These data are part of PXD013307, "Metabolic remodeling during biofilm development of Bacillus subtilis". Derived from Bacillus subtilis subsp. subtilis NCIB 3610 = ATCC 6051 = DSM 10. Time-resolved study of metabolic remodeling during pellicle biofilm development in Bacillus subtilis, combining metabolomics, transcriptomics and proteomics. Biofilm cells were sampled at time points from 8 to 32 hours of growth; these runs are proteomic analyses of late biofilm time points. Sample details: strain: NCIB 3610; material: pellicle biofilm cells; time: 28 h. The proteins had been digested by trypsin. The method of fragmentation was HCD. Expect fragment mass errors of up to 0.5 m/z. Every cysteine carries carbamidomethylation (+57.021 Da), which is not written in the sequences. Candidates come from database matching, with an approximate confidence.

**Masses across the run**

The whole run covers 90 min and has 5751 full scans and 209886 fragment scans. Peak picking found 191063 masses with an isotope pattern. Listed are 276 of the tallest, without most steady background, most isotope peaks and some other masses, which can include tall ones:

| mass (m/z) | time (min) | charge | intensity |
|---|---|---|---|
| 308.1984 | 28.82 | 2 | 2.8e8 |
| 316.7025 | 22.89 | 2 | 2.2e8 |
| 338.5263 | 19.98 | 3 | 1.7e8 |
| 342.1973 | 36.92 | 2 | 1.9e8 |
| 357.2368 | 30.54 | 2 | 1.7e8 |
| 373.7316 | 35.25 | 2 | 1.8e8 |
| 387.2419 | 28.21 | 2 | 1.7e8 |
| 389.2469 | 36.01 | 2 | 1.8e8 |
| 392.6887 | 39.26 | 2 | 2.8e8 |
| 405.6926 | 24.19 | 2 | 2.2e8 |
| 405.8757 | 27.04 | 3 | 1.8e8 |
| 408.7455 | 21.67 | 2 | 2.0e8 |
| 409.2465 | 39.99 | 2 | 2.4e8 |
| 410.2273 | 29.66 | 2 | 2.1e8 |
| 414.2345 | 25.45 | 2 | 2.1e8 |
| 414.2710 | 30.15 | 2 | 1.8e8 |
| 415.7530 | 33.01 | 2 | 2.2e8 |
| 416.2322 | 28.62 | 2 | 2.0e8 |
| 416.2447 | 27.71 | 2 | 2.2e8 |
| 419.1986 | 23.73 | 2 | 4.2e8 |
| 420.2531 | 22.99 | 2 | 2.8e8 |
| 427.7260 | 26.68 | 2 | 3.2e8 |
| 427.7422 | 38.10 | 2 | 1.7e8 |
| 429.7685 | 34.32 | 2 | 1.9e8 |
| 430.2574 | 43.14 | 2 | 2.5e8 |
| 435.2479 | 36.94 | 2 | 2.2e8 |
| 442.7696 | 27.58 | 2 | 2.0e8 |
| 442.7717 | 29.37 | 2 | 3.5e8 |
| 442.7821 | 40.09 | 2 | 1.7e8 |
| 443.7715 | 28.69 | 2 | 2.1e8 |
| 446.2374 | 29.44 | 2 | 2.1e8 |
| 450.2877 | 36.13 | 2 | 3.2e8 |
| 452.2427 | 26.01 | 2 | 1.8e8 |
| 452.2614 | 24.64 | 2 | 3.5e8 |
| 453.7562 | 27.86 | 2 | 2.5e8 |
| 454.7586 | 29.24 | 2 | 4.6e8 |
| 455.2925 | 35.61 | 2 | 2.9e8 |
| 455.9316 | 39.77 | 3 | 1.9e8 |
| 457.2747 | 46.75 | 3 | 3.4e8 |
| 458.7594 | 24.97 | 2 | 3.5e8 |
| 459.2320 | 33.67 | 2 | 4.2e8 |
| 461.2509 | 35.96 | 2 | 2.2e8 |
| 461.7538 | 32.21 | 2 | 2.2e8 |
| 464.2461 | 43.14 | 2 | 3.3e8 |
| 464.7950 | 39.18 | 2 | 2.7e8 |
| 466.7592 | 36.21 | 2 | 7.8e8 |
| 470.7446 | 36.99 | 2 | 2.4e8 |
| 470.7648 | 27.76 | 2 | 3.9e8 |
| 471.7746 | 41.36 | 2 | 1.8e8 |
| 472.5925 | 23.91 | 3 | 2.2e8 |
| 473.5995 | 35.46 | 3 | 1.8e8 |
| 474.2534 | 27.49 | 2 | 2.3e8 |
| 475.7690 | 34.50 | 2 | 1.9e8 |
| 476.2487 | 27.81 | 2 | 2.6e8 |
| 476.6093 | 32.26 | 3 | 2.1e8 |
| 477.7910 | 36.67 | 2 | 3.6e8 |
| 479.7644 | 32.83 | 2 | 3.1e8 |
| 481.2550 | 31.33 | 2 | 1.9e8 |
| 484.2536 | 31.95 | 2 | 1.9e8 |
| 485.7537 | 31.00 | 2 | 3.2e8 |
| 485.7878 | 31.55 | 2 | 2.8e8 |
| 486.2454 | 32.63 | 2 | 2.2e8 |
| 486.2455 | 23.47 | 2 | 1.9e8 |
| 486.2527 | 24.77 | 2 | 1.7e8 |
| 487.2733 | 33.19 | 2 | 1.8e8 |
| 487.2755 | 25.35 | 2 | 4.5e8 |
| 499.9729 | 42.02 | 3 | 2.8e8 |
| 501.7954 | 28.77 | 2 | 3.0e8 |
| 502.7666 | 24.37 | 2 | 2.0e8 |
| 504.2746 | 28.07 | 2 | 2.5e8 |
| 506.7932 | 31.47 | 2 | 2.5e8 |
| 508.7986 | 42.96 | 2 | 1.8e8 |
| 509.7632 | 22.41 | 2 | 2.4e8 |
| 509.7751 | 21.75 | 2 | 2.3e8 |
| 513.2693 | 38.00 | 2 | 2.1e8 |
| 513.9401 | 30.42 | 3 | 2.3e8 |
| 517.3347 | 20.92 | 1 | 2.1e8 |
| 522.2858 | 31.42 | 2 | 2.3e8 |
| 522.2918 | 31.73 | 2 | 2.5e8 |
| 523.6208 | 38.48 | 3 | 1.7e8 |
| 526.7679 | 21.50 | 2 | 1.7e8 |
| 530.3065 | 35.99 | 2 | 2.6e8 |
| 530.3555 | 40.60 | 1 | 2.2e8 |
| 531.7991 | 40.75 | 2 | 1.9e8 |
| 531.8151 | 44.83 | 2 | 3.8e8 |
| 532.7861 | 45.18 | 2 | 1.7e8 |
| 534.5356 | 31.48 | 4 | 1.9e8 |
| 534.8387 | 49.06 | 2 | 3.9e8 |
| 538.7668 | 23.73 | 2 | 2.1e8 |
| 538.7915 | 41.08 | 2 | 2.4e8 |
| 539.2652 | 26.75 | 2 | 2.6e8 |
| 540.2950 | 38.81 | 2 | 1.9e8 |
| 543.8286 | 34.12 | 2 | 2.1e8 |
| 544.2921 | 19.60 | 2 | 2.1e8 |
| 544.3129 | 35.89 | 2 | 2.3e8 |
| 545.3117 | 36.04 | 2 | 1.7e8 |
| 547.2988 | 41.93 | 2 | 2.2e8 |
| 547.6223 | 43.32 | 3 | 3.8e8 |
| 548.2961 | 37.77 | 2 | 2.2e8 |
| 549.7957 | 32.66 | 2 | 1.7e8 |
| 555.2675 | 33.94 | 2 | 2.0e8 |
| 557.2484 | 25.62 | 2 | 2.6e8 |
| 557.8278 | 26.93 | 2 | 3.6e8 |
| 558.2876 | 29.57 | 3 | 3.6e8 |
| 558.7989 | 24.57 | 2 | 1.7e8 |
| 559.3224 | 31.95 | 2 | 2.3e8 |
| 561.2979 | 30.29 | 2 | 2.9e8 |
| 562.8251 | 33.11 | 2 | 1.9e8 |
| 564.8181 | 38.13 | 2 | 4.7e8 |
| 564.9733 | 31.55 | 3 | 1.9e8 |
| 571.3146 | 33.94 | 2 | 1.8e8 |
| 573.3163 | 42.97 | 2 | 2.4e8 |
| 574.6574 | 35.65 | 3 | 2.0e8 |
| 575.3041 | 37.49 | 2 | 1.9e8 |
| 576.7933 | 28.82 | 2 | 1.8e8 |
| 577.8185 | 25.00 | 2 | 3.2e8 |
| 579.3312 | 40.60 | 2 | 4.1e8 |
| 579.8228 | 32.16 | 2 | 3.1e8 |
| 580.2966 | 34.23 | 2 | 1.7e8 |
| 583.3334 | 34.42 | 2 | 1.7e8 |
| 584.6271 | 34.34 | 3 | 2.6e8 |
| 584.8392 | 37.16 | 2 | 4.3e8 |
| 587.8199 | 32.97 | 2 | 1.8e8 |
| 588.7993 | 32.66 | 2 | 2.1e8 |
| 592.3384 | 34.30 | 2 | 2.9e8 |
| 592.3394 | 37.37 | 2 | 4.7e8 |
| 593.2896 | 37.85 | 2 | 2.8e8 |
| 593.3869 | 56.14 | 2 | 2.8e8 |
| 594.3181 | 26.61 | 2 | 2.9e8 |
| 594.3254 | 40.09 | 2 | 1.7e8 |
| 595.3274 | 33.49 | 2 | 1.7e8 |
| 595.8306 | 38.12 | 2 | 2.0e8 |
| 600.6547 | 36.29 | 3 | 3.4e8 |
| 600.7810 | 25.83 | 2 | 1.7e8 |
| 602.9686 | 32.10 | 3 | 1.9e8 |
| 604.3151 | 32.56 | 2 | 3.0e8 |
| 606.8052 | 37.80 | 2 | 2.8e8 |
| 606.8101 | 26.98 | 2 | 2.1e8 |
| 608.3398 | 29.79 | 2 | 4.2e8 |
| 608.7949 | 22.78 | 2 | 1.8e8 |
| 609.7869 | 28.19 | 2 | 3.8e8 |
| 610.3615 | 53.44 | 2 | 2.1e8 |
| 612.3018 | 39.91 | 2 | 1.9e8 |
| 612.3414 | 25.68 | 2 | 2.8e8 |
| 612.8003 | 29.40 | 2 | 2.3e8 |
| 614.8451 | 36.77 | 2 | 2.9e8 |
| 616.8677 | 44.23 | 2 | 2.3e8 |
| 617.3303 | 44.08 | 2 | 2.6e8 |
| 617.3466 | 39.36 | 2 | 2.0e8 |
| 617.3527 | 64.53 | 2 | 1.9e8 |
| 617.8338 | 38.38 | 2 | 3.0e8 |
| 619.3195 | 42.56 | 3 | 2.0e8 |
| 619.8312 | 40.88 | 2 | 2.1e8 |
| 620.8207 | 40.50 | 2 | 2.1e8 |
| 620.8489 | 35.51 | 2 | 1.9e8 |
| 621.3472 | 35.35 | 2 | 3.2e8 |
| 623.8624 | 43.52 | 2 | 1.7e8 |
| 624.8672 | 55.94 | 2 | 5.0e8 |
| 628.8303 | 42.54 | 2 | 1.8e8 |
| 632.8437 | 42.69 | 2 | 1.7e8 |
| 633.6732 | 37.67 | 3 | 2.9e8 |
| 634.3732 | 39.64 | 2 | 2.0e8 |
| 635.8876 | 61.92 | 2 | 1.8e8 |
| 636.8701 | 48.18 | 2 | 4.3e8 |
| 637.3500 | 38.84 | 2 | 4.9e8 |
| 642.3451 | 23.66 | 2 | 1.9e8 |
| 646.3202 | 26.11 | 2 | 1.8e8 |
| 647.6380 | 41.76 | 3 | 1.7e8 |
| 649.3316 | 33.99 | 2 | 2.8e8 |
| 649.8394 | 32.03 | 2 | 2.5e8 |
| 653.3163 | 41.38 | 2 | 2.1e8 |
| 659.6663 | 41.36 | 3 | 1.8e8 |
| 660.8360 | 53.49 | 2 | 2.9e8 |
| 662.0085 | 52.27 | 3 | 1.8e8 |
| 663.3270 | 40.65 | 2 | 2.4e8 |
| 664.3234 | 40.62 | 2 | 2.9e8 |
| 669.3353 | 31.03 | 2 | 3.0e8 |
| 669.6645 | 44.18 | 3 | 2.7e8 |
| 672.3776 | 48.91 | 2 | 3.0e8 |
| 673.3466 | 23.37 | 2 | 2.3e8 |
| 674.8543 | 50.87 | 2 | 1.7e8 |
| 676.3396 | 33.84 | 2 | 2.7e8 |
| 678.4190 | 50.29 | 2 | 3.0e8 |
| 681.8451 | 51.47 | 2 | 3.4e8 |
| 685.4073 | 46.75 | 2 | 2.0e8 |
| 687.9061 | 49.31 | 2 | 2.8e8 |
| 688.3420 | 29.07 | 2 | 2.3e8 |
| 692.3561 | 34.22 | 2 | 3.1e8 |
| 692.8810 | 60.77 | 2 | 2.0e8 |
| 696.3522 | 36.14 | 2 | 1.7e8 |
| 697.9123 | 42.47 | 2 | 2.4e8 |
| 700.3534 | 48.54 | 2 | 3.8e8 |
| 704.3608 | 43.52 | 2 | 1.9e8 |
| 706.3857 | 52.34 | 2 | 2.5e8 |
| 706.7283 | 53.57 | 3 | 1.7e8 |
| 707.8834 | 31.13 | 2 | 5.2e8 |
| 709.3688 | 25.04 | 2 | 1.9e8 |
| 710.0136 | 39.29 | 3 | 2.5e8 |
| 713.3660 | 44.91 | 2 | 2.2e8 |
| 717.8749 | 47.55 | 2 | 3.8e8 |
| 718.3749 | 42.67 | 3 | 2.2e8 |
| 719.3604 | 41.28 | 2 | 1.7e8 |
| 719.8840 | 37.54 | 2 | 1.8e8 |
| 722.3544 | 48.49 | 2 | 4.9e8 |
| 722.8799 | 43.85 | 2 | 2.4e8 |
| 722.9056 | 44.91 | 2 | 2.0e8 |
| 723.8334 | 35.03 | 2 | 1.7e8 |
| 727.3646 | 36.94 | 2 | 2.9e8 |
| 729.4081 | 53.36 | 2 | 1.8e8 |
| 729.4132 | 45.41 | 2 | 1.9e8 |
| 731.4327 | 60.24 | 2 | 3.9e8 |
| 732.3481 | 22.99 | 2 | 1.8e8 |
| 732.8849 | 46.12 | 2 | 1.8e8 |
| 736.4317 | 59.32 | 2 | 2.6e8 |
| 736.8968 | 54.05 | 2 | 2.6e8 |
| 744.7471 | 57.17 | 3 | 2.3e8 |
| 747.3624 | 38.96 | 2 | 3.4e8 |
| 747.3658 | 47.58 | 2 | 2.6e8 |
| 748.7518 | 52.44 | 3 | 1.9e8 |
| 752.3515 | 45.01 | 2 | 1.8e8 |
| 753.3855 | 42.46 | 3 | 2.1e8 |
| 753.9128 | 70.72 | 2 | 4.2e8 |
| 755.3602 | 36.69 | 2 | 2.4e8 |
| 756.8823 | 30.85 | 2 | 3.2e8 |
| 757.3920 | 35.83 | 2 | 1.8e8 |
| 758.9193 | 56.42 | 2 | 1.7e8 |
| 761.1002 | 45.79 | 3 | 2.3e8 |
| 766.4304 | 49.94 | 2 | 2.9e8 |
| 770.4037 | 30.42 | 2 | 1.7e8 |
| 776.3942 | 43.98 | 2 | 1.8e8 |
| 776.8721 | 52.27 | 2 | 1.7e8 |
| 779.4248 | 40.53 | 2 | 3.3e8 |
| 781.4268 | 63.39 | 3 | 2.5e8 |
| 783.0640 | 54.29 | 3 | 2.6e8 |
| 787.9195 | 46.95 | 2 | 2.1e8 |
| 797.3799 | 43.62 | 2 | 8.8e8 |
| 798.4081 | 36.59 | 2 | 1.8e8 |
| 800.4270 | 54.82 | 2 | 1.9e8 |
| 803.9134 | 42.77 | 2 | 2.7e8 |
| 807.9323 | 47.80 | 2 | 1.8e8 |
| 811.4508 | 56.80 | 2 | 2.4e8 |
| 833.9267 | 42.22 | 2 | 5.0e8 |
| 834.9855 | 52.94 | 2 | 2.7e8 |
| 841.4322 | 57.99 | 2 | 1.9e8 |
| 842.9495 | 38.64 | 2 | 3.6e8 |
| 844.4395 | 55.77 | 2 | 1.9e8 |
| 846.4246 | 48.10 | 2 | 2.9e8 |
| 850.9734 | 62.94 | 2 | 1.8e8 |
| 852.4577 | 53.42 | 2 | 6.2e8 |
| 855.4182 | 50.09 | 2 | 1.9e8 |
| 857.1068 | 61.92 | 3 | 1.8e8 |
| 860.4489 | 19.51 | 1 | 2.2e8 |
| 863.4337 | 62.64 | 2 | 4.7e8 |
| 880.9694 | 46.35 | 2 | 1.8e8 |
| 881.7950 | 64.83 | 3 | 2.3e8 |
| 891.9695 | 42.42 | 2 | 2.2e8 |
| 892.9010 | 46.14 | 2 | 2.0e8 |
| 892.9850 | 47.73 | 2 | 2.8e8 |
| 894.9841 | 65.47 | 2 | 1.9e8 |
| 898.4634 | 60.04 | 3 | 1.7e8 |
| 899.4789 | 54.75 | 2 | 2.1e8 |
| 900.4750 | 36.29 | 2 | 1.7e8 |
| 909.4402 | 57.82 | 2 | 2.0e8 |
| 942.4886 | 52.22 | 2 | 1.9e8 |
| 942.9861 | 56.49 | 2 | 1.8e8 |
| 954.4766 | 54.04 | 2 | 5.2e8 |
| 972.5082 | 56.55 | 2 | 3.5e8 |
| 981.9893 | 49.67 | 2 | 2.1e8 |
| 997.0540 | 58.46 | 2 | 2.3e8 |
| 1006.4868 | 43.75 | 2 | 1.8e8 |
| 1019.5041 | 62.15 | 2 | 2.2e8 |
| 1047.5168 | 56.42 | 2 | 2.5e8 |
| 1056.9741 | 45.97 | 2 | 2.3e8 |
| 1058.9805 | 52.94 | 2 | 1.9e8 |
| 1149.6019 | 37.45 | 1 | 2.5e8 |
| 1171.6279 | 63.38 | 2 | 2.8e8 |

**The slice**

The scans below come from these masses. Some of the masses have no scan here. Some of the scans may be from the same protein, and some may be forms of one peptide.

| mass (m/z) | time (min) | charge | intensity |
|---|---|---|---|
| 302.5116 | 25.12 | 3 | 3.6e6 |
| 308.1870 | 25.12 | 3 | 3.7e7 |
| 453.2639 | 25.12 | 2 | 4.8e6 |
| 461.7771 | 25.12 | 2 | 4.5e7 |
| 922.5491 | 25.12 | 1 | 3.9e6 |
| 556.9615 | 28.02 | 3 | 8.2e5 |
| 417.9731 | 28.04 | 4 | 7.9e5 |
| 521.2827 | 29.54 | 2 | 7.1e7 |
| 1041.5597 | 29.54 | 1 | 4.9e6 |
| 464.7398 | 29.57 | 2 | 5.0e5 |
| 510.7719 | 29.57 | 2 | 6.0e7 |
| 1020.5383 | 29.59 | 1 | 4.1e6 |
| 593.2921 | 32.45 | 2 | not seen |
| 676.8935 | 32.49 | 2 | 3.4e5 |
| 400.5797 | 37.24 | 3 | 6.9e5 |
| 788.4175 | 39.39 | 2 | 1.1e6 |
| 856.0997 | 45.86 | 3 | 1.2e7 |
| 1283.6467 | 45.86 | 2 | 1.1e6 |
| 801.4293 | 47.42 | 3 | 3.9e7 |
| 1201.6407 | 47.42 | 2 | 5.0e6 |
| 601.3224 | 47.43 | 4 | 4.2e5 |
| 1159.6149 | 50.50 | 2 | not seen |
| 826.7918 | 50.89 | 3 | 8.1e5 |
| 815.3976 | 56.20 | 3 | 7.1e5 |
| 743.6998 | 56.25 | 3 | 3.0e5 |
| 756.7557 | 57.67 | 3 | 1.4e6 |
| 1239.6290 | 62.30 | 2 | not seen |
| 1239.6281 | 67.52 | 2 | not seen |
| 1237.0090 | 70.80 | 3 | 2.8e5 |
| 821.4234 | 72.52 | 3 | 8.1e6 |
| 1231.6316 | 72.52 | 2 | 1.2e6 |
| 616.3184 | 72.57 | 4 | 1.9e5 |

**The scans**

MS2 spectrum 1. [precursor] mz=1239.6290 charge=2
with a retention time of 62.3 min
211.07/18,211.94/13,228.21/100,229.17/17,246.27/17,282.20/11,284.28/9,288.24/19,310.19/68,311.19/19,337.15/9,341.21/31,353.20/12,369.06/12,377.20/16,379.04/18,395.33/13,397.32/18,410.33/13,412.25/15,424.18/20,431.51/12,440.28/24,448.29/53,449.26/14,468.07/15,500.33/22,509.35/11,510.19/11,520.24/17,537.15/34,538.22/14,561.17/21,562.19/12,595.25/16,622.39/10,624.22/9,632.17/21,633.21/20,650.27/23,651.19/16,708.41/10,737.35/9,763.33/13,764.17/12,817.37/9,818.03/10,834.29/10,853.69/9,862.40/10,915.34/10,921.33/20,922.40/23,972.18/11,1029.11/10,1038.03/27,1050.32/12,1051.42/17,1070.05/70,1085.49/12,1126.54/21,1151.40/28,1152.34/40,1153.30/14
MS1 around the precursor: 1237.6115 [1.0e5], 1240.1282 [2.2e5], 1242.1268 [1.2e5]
Shortlist: {"LNIPVISAGM[Oxidation]DTVTESAMAIAMAR": "99%"}
From: Inosine-5'-monophosphate dehydrogenase (guaB, P21879)
Assignments:
b2-NH3 211.07
b2 or y2-H2O 228.21
b3 341.21
y3 377.20
y4 448.29
y4 isotope 449.26
b5-NH3 520.24
b5 537.15
b5 isotope 538.22
y5 561.17
a6 622.39
y6 632.17
b6 650.27
b7 737.35
y7 763.33
y8-NH3 817.37
y8 834.29
y9 921.33
y10 1050.32
y11 1151.40

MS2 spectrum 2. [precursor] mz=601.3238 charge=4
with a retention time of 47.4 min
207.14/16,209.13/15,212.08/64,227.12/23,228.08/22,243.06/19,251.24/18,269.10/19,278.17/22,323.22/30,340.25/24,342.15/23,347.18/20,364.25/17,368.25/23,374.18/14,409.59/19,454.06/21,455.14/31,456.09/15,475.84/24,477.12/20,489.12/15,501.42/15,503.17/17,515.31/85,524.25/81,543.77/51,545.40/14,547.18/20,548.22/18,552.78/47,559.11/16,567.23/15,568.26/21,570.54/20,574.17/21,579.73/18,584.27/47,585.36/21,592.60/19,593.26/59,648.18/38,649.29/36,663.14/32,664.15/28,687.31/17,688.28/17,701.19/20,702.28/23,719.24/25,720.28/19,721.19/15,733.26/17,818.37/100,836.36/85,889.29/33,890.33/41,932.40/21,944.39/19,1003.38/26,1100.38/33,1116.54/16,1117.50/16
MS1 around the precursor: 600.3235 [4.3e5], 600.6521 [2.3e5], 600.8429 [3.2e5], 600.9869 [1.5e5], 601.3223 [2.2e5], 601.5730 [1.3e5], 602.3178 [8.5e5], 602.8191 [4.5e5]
Shortlist: {"IRETYPELNIIAGNVATAEATR": "99%"}
From: Inosine-5'-monophosphate dehydrogenase (guaB, P21879)
Assignments:
y3 347.18
y8++ 409.59
y5 547.18
y6 648.18
b5 663.14
y7-H2O or y14++ 701.19
y7 719.24
y8 818.37
b7 889.29
y9 932.40
b9 1116.54

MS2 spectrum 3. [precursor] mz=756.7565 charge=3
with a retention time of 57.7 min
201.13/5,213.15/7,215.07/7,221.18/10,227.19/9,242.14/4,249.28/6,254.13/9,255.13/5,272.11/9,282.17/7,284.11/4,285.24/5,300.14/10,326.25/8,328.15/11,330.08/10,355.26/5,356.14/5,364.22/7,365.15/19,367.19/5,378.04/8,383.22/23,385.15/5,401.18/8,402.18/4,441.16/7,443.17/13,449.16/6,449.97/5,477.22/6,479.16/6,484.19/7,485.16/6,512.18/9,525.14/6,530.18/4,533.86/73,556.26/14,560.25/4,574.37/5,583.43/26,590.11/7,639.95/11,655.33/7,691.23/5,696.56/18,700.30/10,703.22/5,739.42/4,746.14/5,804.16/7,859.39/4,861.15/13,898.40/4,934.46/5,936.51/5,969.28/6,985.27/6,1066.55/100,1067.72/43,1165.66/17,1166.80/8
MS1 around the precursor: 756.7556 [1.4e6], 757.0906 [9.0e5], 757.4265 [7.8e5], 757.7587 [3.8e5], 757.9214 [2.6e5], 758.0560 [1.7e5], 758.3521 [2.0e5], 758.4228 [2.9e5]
Shortlist: {"EGLTFDDVLLVPAK[Butyryl]SEVLPR": "55%"}
From: Inosine-5'-monophosphate dehydrogenase (guaB, P21879), if the peptide is right
Assignments:
y2-H2O 254.13
y2 272.11
b3-H2O 282.17
b3 300.14
y3-H2O 367.19
b4-H2O or y10-H2O+++ 383.22
y3 385.15
b4 401.18
y4 484.19
b5-H2O 530.18
y9++ 533.86
y10++ 583.43
y11++ 639.95
y12++ 696.56
y6 700.30
y13++ 746.14
b8-H2O 859.39
y15++ 861.15
y7 898.40
y16++ 934.46
y9 1066.55
y9 isotope 1067.72
y10 1165.66
y10 isotope 1166.80

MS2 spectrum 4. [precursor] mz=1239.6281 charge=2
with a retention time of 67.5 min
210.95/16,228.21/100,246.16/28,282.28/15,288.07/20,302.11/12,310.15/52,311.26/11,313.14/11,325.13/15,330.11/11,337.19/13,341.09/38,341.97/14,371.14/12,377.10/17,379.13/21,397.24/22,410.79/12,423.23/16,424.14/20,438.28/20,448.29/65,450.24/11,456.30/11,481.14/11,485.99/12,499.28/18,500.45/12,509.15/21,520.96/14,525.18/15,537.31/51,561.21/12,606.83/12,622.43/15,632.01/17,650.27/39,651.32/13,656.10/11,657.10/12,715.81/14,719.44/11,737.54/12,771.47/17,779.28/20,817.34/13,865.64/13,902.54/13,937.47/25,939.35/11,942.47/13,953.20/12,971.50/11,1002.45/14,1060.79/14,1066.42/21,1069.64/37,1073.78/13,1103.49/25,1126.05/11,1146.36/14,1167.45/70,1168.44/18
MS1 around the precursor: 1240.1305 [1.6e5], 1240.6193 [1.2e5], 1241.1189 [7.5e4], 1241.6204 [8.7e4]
The same precursor as scan 1, but 5 min later. A modification may sit on another residue here, which would move the fragments between the two sites. Recurring here: scan 1's b3, b5, b6, b7, y3, y4 and y5.
Shortlist: {"LNIPVISAGMDTVTESAM[Oxidation]AIAMAR": "99%"}
From: Inosine-5'-monophosphate dehydrogenase (guaB, P21879)
Assignments:
b2-NH3 210.95
b2 228.21
y2 246.16
a3 313.14
b3 341.09
y3 377.10
b4 438.28
y4 448.29
b5 537.31
y5 561.21
a6 622.43
b6 650.27
b6 isotope 651.32
b7-H2O 719.44
b7 737.54
y7 779.28
b9 865.64
y9 937.47
y19++ 971.50
y10 1066.42
y21++ 1069.64
y22++ 1126.05
y11 1167.45
y11 isotope 1168.44

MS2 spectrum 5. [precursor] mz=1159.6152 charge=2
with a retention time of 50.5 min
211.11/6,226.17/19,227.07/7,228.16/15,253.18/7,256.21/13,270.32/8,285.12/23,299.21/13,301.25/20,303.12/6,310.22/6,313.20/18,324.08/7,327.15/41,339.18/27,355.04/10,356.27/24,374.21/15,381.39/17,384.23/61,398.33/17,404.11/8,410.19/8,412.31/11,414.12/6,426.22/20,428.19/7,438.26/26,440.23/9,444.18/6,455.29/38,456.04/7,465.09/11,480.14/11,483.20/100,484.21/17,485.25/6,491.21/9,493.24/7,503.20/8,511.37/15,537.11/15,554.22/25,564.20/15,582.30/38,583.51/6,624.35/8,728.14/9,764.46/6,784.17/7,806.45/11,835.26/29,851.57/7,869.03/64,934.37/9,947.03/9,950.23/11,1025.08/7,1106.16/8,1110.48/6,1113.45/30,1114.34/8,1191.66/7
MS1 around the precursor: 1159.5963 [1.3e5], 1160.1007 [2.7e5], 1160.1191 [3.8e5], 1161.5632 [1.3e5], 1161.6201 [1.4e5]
Shortlist: {"VVAGVGVPQITAIYDCATEARK": "99%"}
From: Inosine-5'-monophosphate dehydrogenase (guaB, P21879)
Assignments:
b3 270.32
y2-H2O 285.12
a4 299.21
y2 303.12
b4 327.15
y3-H2O 356.27
y3 374.21
a5 398.33
b5 426.22
a6 455.29
b6 483.20
b6 isotope 484.21
y4 503.20
a7 554.22
b7 582.30
y7 835.26
y15++ 869.03
y17++ 947.03
y19++ 1025.08
y9 1113.45
y9 isotope 1114.34

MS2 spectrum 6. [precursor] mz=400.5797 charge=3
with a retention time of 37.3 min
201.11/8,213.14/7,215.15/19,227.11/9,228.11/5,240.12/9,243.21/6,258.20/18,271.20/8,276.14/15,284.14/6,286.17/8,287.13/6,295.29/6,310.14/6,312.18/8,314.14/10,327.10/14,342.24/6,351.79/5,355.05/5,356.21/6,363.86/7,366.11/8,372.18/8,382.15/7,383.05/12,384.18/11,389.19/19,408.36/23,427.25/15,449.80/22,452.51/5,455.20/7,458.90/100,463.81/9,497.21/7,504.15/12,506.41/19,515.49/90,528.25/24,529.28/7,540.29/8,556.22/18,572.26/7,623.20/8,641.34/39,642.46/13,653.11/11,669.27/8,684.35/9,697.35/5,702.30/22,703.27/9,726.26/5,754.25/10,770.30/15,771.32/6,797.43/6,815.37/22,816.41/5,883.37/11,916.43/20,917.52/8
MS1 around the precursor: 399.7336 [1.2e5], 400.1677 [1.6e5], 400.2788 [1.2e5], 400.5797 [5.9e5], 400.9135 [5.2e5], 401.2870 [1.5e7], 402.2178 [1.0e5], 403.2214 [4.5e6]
Shortlist: {"GLITIK[Butyryl]DIEK": "75%"}
From: Inosine-5'-monophosphate dehydrogenase (guaB, P21879), if the peptide is right
Assignments:
y2 276.14
b3 284.14
y5++ 351.79
y3-NH3 372.18
y3 389.19
y6++ 408.36
y7-H2O++ 449.80
y7++ 458.90
y4 504.15
y8-H2O++ 506.41
y8++ 515.49
y5 702.30
y5 isotope 703.27
y6-H2O 797.43
y6 815.37
y6 isotope 816.41
y7 916.43
y7 isotope 917.52

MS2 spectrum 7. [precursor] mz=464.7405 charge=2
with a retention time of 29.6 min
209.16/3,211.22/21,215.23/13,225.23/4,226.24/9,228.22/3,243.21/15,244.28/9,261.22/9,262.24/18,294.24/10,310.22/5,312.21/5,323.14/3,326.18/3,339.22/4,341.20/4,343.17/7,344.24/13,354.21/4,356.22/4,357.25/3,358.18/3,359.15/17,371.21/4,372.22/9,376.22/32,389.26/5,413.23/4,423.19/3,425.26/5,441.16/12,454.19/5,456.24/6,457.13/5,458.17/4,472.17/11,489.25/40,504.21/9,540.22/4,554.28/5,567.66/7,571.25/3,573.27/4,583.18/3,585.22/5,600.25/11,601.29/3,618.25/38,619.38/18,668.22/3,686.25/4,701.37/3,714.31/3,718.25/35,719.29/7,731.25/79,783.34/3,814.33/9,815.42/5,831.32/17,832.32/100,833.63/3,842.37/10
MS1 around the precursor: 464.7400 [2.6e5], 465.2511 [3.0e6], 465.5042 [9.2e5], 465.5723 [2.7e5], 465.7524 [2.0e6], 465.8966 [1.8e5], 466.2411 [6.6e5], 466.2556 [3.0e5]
Shortlist: {"PLVDDQNK": "99%"}
From: Inosine-5'-monophosphate dehydrogenase (guaB, P21879)
Assignments:
b2 211.22
y2-H2O 243.21
y2 261.22
y3-H2O 371.21
y3-NH3 372.22
y3 389.26
b4 425.26
y4 504.21
b5 540.22
b6 668.22
y6-NH3 701.37
y6 718.25
y6 isotope 719.29
y7-NH3 814.33
y7-NH3 isotope 815.42
y7 831.32

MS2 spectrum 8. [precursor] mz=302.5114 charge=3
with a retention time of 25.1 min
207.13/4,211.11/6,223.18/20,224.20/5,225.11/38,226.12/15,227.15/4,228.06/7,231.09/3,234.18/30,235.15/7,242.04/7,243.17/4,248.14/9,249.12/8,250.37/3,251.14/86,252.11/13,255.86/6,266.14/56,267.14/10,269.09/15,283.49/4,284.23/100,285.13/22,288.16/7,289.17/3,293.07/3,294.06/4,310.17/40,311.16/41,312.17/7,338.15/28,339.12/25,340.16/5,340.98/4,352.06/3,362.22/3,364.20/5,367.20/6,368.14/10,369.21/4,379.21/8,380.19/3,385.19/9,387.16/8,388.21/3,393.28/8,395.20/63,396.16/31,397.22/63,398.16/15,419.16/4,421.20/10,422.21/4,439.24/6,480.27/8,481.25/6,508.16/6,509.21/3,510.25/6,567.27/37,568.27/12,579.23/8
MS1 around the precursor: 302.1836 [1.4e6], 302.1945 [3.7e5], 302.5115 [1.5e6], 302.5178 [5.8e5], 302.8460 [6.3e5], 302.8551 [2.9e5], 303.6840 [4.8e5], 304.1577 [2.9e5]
Shortlist: {"[Gln->pyro-Glu]-QGGLGIIHK": "99%"}
From: Inosine-5'-monophosphate dehydrogenase (guaB, P21879)
Assignments:
y2-H2O 266.14
y2 or y5++ 284.23
y3-H2O 379.21
y3 397.22
y3 isotope 398.16
y4 510.25
y5 567.27
y5 isotope 568.27

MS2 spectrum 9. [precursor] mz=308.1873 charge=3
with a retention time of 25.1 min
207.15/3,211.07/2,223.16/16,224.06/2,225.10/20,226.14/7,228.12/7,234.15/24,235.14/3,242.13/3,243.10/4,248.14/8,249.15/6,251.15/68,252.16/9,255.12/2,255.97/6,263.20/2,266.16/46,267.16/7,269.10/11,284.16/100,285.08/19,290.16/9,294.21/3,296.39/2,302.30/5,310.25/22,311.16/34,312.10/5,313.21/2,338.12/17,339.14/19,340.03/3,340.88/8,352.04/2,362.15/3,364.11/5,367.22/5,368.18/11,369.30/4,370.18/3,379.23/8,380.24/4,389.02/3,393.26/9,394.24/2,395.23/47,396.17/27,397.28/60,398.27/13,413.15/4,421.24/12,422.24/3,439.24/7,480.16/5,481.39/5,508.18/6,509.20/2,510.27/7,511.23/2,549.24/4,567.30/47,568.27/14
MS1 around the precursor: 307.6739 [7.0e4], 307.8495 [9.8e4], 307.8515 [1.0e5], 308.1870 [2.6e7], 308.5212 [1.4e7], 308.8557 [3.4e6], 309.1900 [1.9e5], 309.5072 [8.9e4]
Compared with scan 8, this peptide measures about 17.03 Da heavier. Recurring here: scan 8's y3, y4 and y5.
Shortlist: {"QGGLGIIHK": "99%"}
From: Inosine-5'-monophosphate dehydrogenase (guaB, P21879)
Assignments:
b3-H2O 225.10
b3 243.10
y2-H2O 266.16
y2 284.16
b7-H2O++ 311.16
y3 397.28
y3 isotope 398.27
b5 413.15
y4 510.27
y4 isotope 511.23
y5 567.30
y5 isotope 568.27

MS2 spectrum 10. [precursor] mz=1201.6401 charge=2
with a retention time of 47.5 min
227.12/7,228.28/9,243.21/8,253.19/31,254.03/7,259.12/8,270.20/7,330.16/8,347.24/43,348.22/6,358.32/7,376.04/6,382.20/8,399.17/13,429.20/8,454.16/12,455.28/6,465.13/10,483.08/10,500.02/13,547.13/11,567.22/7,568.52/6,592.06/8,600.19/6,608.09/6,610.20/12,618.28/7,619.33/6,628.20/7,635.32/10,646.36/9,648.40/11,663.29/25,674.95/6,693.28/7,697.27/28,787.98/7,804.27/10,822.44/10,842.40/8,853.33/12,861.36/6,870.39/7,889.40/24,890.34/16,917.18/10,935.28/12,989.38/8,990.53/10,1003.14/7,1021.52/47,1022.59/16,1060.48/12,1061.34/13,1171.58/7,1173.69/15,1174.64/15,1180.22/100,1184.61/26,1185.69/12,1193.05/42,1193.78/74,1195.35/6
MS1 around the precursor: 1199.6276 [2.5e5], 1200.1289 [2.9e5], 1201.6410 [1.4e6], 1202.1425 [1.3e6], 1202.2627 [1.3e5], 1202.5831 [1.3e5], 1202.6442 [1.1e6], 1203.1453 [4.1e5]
The same neutral mass as scan 2, at another charge and at about the same time. Recurring here: that scan's b5, b7, y3, y5 and y6.
Shortlist: {"IRETYPELNIIAGNVATAEATR": "99%"}
From: Inosine-5'-monophosphate dehydrogenase (guaB, P21879)
Assignments:
b2-NH3 253.19
y2-NH3 259.12
b2 270.20
y3-NH3 330.16
y3 347.24
b3-NH3 382.20
b3 399.17
b4-NH3 483.08
b4 500.02
y5 547.13
a5 635.32
b5-NH3 646.36
y6 648.40
b5 663.29
b15++ 842.40
a7 861.36
y17++ 870.39
b7 889.40
b7 isotope 890.34
y10 989.38
y11 1060.48
y12 1173.69
precursor-H2O++ 1193.05

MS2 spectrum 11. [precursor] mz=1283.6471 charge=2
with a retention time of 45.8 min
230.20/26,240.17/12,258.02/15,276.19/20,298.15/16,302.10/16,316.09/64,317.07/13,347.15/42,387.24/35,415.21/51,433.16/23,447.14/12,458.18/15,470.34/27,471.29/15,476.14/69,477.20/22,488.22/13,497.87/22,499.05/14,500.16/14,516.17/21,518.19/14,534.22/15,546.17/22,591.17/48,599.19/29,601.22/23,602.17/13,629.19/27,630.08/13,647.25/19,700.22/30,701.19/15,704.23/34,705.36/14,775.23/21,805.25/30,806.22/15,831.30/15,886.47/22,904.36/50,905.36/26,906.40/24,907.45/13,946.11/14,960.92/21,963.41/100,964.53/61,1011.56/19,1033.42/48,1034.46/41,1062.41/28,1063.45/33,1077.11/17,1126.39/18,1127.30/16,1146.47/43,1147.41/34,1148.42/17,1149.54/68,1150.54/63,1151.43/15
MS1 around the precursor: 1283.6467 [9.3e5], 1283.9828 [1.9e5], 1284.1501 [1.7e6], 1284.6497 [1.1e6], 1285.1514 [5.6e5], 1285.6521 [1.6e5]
Shortlist: {"ISDVMTKEELVTASVGTTLDEAEK": "99%"}
From: Inosine-5'-monophosphate dehydrogenase (guaB, P21879)
Assignments:
y2-H2O 258.02
y2 276.19
b3-H2O 298.15
b3 316.09
y3 347.15
b4 415.21
y4-H2O 458.18
y4 476.14
y4 isotope 477.20
a5 518.19
b5 546.17
y5 591.17
b6-H2O 629.19
b6-H2O isotope 630.08
b6 647.25
y6 704.23
y6 isotope 705.36
b7 775.23
y7 805.25
y7 isotope 806.22
b8 904.36
b8 isotope 905.36
y8 906.40
y8 isotope 907.45
y9 963.41
y9 isotope 964.53
b9 1033.42
y10 1062.41
b10 1146.47
b10 isotope 1147.41
y11 1149.54

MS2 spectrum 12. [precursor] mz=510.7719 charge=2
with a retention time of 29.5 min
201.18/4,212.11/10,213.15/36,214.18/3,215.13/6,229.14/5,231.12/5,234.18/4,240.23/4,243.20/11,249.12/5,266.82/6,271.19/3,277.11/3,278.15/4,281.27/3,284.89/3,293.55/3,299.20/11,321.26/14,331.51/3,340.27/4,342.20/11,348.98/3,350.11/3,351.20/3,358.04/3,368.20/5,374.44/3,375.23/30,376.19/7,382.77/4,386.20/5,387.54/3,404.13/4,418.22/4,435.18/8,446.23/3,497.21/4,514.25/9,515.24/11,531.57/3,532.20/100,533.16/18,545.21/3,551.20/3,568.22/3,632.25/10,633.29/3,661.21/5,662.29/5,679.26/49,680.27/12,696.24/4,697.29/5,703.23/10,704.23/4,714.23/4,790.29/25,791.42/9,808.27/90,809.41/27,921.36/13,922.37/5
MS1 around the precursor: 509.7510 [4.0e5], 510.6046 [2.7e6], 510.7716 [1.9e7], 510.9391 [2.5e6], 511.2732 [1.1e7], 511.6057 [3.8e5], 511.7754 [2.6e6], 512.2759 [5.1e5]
Shortlist: {"VIEFPNSSK": "99%"}
From: Inosine-5'-monophosphate dehydrogenase (guaB, P21879)
Assignments:
b2 213.15
y2 234.18
y3 321.26
b3 342.20
y4-NH3 418.22
y4 435.18
y5-H2O 514.25
y5-NH3 515.24
y5 532.20
y5 isotope 533.16
b5-H2O 568.22
y6-H2O 661.21
y6 679.26
y6 isotope 680.27
y7-H2O 790.29
y7-H2O isotope 791.42
y7 808.27
y7 isotope 809.41
y8 921.36
y8 isotope 922.37

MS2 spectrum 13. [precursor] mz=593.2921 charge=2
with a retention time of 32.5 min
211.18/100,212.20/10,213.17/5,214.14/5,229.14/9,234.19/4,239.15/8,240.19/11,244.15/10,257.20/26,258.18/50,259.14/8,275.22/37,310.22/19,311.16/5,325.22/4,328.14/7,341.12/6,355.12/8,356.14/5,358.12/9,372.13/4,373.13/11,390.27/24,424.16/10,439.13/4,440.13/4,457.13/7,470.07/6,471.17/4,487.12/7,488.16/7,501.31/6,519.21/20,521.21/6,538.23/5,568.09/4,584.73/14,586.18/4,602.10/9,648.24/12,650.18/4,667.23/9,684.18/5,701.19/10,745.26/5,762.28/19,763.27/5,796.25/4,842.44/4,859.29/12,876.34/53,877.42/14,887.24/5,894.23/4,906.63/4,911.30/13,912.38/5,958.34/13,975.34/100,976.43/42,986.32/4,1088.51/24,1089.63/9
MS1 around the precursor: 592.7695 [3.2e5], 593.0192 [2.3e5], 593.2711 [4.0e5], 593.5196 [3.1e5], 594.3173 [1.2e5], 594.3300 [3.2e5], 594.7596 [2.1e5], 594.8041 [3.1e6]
Shortlist: {"PIVNNEEDQK": "99%"}
From: Inosine-5'-monophosphate dehydrogenase (guaB, P21879)
Assignments:
b2 211.18
y2-H2O 257.20
y2-NH3 258.18
y2 275.22
b3 310.22
y3-H2O 372.13
y3 390.27
b4 424.16
y4-H2O 501.31
y4 519.21
b5-NH3 521.21
b5 538.23
y5 648.24
b6-NH3 650.18
b6 667.23
y6-NH3 745.26
y6 762.28
y6 isotope 763.27
b7 796.25
y7-NH3 859.29
y7 876.34
y7 isotope 877.42
b8-NH3 894.23
b8 911.30
b8 isotope 912.38
y8-NH3 958.34
y8 975.34
y8 isotope 976.43
y9 1088.51
y9 isotope 1089.63

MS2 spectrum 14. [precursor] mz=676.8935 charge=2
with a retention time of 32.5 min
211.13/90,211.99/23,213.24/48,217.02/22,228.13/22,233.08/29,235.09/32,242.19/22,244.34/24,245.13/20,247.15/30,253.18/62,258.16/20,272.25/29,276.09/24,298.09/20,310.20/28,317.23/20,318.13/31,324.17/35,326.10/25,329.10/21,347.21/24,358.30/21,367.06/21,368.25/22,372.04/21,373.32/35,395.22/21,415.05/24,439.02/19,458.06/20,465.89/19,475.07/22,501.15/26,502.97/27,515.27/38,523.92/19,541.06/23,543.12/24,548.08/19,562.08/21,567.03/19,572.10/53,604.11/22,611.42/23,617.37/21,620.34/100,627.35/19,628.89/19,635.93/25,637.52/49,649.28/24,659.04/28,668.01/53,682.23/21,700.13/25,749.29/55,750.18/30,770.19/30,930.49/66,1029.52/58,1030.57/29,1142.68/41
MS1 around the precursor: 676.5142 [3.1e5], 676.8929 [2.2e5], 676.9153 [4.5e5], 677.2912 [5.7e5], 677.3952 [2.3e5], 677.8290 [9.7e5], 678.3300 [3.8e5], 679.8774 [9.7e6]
Shortlist: {"LPLVDDQNK[Butyryl]LK": "55%", "LPLVDDQNKLK[Butyryl]": "25%"}
These differ only in where the modification sits.
From: Inosine-5'-monophosphate dehydrogenase (guaB, P21879)
Assignments (top candidate):
b2 211.13
y2-H2O 242.19
b3 324.17
a4 395.22
y7++ 465.89
y8++ 515.27
y9++ 572.10
y10++ 620.34
precursor-H2O++ 668.01
y7 930.49
y8 1029.52
y8 isotope 1030.57
y9 1142.68

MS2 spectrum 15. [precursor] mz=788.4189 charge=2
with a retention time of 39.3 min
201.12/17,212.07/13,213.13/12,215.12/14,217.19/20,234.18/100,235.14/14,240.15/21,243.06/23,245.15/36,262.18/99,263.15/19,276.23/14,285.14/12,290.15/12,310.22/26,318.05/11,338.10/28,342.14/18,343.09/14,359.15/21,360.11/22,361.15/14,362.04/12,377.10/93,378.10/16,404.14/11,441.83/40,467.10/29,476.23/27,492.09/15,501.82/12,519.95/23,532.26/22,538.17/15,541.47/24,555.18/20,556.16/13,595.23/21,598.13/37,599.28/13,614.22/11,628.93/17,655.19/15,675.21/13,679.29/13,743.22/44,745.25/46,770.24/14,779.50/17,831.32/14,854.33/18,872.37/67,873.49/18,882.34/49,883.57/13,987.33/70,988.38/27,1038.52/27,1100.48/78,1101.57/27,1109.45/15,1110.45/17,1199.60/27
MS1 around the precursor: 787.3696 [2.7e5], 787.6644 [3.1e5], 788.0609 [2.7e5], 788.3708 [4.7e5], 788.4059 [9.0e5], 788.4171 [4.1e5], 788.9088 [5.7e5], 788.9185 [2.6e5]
Shortlist: {"DIEK[Butyryl]VIEFPNSSK": "40%"}
From: Inosine-5'-monophosphate dehydrogenase (guaB, P21879), if the peptide is right
Assignments:
a2 201.12
y2-NH3 217.19
y2 234.18
y5 532.26
b4-H2O 538.17
b5 655.19
y6 679.29
precursor-H2O++ 779.50

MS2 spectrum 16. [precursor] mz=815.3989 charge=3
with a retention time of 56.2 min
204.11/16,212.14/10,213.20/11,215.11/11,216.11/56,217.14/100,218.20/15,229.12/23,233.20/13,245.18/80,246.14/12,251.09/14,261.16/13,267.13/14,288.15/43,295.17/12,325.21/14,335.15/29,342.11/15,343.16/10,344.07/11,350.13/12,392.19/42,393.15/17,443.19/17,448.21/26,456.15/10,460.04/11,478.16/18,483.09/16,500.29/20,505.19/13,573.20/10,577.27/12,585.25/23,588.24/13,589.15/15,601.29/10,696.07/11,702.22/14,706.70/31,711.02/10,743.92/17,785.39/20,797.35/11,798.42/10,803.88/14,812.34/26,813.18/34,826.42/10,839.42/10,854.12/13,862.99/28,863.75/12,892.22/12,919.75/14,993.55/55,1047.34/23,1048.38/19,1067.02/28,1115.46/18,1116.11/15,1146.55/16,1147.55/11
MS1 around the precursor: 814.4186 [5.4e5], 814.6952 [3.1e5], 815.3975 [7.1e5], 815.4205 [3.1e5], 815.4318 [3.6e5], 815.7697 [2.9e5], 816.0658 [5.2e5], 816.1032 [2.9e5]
Shortlist: {"TNPFFLTPDHQVFDAEHLMGK": "99%"}
From: Inosine-5'-monophosphate dehydrogenase (guaB, P21879)
Assignments:
y2 204.11
b2 216.11
y3 335.15
b4-NH3 443.19
y4 448.21
y5 585.25
y12++ 706.70
y7 785.39
y14++ 812.34
y15++ 862.99
y16++ 919.75
y10 1146.55
y10 isotope 1147.55

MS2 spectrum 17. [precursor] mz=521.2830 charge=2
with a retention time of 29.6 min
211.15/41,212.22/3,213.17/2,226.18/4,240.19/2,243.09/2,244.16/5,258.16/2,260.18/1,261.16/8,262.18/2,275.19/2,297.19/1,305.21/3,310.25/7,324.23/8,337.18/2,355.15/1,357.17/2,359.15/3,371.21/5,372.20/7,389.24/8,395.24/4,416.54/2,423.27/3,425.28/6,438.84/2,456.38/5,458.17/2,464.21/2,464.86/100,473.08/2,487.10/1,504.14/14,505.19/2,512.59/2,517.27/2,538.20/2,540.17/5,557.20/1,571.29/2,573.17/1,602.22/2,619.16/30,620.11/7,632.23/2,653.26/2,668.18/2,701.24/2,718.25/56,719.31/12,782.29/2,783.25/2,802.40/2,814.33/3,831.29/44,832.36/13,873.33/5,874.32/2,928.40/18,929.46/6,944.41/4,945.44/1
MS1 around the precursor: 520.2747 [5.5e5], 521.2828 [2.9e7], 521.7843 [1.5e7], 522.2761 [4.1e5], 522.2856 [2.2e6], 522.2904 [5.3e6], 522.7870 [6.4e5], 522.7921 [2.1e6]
Against scan 7, this peptide measures about 113.09 Da heavier. The two peak together, so the shorter may have broken off the longer in the ion source. The peaks in common include scan 7's y2, y3, y4, y6 and y7. Moved by the same mass: that scan's b2 to 324.23 (b3 here), b5 to 653.26 (b6 here).
Shortlist: {"LPLVDDQNK": "99%"}
From: Inosine-5'-monophosphate dehydrogenase (guaB, P21879)
Assignments:
b2 211.15
y2 261.16
y5++ 310.25
b3 324.23
y3-H2O 371.21
y3-NH3 372.20
y3 389.24
a4 395.24
b4 423.27
y8++ 464.86
y4 504.14
y4 isotope 505.19
y5 619.16
y5 isotope 620.11
b6 653.26
y6-NH3 701.24
y6 718.25
y6 isotope 719.31
y7-NH3 814.33
y7 831.29
y7 isotope 832.36
y8 928.40
y8 isotope 929.46

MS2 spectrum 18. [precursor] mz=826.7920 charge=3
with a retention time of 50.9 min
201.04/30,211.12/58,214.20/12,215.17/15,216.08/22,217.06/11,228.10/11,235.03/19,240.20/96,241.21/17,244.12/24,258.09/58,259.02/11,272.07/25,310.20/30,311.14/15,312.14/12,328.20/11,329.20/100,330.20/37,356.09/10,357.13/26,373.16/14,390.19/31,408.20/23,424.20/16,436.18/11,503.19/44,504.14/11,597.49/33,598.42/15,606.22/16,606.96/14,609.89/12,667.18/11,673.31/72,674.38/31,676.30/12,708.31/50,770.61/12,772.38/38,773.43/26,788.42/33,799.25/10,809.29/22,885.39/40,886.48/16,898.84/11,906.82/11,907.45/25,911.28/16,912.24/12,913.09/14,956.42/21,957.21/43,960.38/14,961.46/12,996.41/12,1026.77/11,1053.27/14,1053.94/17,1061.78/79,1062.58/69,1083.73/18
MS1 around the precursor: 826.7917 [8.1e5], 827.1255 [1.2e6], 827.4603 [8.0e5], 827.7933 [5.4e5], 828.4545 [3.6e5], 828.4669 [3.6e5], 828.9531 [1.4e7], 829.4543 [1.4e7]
Shortlist: {"ISGVPIVNNEEDQK[Butyryl]LVGIITNR": "85%"}
From: Inosine-5'-monophosphate dehydrogenase (guaB, P21879)
Assignments:
b2 201.04
b3 258.09
y2-NH3 272.07
b4 357.13
y3 390.19
b5-H2O 436.18
y4 503.19
y4 isotope 504.14
y6 673.31
y6 isotope 674.38
y18+++ 708.31
y7 772.38
y8 885.39
y8 isotope 886.48
y15++ 906.82
y16++ 956.42
y18++ 1061.78
y9 1083.73

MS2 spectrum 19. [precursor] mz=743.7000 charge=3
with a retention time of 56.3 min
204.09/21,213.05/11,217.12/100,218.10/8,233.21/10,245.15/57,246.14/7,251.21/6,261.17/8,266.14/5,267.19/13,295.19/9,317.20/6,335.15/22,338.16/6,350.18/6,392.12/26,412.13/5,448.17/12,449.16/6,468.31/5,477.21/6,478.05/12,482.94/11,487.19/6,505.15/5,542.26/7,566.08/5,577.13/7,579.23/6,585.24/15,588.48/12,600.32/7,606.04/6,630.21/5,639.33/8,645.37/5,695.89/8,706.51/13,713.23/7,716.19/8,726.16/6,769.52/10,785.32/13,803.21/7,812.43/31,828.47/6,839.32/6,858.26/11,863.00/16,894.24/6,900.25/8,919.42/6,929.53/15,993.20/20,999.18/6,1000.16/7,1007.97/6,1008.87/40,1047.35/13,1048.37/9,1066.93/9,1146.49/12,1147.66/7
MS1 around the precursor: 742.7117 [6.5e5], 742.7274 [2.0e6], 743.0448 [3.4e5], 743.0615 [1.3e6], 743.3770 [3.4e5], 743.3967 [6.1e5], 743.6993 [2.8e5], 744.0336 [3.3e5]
Relative to scan 16, the neutral mass is about 215.10 Da lighter. Recurring here: that scan's y4, y5, y7, y10, y12++, y14++, y15++ and y16++.
Shortlist: {"PFFLTPDHQVFDAEHLMGK": "99%"}
From: Inosine-5'-monophosphate dehydrogenase (guaB, P21879)
Assignments:
y2 204.09
a2 217.12
b2 245.15
y3-H2O 317.20
y3 335.15
b3 392.12
y4 448.17
a4 477.21
b8++ 478.05
b4-H2O 487.19
b4 505.15
b9++ 542.26
y5 585.24
y12++ 706.51
y7 785.32
y14++ 812.43
y15++ 863.00
y8 900.25
y16++ 919.42
y17++ 993.20
y9 1047.35
y9 isotope 1048.37
y18++ 1066.93
y10 1146.49
y10 isotope 1147.66

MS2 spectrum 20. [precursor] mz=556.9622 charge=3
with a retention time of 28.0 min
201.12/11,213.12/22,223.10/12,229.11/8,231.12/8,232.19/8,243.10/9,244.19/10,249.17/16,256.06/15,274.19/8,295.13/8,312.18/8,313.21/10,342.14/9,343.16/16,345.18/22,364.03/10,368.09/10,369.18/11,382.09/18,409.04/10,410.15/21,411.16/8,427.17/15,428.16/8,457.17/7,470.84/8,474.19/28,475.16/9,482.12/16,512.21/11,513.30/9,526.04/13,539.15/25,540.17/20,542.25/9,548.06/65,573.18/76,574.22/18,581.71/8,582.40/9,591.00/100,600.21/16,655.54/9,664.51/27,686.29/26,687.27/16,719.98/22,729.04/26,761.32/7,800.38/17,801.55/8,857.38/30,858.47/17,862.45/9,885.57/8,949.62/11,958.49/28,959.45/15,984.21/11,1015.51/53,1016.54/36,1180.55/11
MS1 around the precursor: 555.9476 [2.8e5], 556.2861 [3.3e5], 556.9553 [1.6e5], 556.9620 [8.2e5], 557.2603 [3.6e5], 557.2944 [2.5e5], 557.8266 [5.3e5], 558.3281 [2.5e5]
Against scan 12, this peptide measures about 648.34 Da heavier. Shared peaks include scan 12's b2 and b3. Shifted by that mass: that scan's y5 to 1180.55 (y10 here).
Shortlist: {"VIEFPNSSK[Butyryl]DIHGR": "85%"}
From: Inosine-5'-monophosphate dehydrogenase (guaB, P21879)
Assignments:
b2 213.12
y7+++ 295.13
b3 342.14
y3 369.18
y4 482.12
y9++ 542.25
y10-H2O++ 581.71
y10++ 591.00
y11++ 664.51
y12++ 729.04
y10 1180.55

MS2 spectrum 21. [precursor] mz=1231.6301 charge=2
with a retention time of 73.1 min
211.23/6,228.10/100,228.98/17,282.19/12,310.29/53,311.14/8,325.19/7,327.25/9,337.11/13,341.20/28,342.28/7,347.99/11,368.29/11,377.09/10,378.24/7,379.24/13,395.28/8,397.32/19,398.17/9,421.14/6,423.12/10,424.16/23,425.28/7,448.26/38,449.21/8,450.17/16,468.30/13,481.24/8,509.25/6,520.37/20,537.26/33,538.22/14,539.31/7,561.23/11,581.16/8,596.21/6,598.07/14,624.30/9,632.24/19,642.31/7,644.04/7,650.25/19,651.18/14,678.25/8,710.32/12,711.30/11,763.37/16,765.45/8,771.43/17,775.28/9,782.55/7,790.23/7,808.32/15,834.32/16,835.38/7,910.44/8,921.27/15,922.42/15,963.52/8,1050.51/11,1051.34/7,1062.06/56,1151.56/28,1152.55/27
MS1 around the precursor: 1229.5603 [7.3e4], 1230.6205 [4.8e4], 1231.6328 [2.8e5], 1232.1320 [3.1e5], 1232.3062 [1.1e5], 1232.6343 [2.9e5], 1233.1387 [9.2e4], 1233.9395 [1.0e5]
Against scan 4, the neutral mass is about 16.00 Da lighter. Shared peaks include that scan's b2, b3, b5, b6, y3, y4 and y5. Moved by the same mass, divided by the ion's charge: that scan's y7 to 763.37, y9 to 921.27, y10 to 1050.51, y11 to 1151.56, y19++ to 963.52.
Shortlist: {"LNIPVISAGMDTVTESAMAIAMAR": "99%"}
From: Inosine-5'-monophosphate dehydrogenase (guaB, P21879)
Assignments:
b2-NH3 211.23
b2 228.10
b3 341.20
y3 377.09
b4-NH3 421.14
y4 448.26
y4 isotope 449.21
a5 509.25
b5-NH3 520.37
b5 537.26
b5 isotope 538.22
y5 561.23
y6 632.24
b6 650.25
y7 763.37
b8 808.32
y8 834.32
y8 isotope 835.38
y9 921.27
y19++ 963.52
y10 1050.51
y10 isotope 1051.34
y11 1151.56

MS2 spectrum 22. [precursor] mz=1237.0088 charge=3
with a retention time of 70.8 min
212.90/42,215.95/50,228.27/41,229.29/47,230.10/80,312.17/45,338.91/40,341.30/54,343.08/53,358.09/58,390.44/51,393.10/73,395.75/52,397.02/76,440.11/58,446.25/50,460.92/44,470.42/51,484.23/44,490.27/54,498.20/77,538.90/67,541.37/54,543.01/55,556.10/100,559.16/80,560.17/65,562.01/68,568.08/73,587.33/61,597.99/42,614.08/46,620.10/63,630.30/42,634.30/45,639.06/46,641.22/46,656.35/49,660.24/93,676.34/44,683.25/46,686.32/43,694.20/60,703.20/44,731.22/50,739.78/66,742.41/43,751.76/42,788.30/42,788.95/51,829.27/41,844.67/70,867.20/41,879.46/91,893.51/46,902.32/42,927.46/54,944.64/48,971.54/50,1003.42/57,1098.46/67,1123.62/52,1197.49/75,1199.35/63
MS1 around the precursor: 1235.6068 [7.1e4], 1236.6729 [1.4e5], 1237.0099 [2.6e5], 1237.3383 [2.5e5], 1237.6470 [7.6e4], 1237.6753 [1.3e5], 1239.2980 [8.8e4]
Shortlist: {"TLKLNIPVISAGMDTVTESAMAIAMARQGGLGIIHK with an M+1 precursor": "30%"}
From: Inosine-5'-monophosphate dehydrogenase (guaB, P21879), if the peptide is right
Assignments:
b8 879.46

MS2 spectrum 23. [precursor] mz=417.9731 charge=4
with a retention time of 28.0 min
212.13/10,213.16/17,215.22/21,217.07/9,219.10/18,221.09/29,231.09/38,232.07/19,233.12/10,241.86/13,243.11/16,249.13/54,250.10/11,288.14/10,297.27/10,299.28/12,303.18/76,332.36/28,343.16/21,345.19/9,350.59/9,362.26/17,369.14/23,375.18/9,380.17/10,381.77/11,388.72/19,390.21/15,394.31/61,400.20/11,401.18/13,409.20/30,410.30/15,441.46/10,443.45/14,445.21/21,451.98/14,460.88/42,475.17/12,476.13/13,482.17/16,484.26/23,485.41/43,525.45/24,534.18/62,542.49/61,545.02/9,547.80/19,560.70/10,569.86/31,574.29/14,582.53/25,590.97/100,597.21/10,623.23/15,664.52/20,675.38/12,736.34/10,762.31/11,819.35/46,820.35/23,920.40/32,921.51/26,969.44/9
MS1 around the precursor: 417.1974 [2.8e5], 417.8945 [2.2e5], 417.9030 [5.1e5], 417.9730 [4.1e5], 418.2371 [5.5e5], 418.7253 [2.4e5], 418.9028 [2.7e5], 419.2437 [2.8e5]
The same neutral mass as scan 20, in a different charge state and at about the same time. Recurring here: that scan's b2, y3, y4, y9++, y10++ and y11++.
Shortlist: {"VIEFPNSSK[Butyryl]DIHGR": "85%"}
From: Inosine-5'-monophosphate dehydrogenase (guaB, P21879)
Assignments:
b2 213.16
y4++ 241.86
y5++ 299.28
y3 369.14
b7++ or y10+++ 394.31
y4 482.17
y8++ 485.41
y9++ 542.49
y10++ 590.97
y5 597.21
y11++ 664.52
y8 969.44

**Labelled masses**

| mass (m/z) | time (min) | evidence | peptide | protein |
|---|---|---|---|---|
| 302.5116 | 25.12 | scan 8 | [Gln->pyro-Glu]-QGGLGIIHK | guaB |
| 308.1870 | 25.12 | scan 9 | QGGLGIIHK | guaB |
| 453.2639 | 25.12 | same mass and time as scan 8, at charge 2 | [Gln->pyro-Glu]-QGGLGIIHK | guaB |
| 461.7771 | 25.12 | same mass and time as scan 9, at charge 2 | QGGLGIIHK | guaB |
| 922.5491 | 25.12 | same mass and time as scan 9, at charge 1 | QGGLGIIHK | guaB |
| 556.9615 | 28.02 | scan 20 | VIEFPNSSK[Butyryl]DIHGR | guaB |
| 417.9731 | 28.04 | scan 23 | VIEFPNSSK[Butyryl]DIHGR | guaB |
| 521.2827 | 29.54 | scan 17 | LPLVDDQNK | guaB |
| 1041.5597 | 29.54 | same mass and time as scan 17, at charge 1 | LPLVDDQNK | guaB |
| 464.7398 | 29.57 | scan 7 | PLVDDQNK | guaB |
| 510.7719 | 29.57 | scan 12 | VIEFPNSSK | guaB |
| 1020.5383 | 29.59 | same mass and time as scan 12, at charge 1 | VIEFPNSSK | guaB |
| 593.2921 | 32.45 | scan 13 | PIVNNEEDQK | guaB |
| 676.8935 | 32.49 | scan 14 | LPLVDDQNK[Butyryl]LK (site uncertain) | guaB |
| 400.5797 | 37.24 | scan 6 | GLITIK[Butyryl]DIEK (uncertain) | guaB, if the peptide is right |
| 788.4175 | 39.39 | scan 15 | DIEK[Butyryl]VIEFPNSSK (only a guess) | guaB, if the peptide is right |
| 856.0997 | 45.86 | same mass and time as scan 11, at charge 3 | ISDVMTKEELVTASVGTTLDEAEK | guaB |
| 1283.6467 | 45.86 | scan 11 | ISDVMTKEELVTASVGTTLDEAEK | guaB |
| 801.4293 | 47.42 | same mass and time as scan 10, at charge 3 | IRETYPELNIIAGNVATAEATR | guaB |
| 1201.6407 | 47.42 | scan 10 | IRETYPELNIIAGNVATAEATR | guaB |
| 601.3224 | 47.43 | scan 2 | IRETYPELNIIAGNVATAEATR | guaB |
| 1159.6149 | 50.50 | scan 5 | VVAGVGVPQITAIYDCATEARK | guaB |
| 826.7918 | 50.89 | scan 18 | ISGVPIVNNEEDQK[Butyryl]LVGIITNR | guaB |
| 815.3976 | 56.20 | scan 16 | TNPFFLTPDHQVFDAEHLMGK | guaB |
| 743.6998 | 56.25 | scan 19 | PFFLTPDHQVFDAEHLMGK | guaB |
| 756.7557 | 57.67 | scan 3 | EGLTFDDVLLVPAK[Butyryl]SEVLPR (uncertain) | guaB, if the peptide is right |
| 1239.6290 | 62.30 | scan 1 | LNIPVISAGM[Oxidation]DTVTESAMAIAMAR | guaB |
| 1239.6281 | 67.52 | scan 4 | LNIPVISAGMDTVTESAM[Oxidation]AIAMAR | guaB |
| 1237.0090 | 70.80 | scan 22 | TLKLNIPVISAGMDTVTESAMAIAMARQGGLGIIHK with an M+1 precursor (only a guess) | guaB, if the peptide is right |
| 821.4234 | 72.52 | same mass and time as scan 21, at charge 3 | LNIPVISAGMDTVTESAMAIAMAR | guaB |
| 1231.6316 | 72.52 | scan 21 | LNIPVISAGMDTVTESAMAIAMAR | guaB |
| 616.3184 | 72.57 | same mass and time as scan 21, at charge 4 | LNIPVISAGMDTVTESAMAIAMAR | guaB |

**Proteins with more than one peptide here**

- Scans 1, 2, 4, 5, 7, 8, 9, 10, 11, 12, 13, 14, 16, 17, 18, 19, 20, 21 and 23: 14 peptides of Inosine-5'-monophosphate dehydrogenase (guaB, P21879). These scans cover residues 42-74, 97-117, 120-141, 153-176, 186-196, 207-220, 267-288 and 312-333 of its 488 residues. Scans 3, 6, 15 and 22 may belong here too.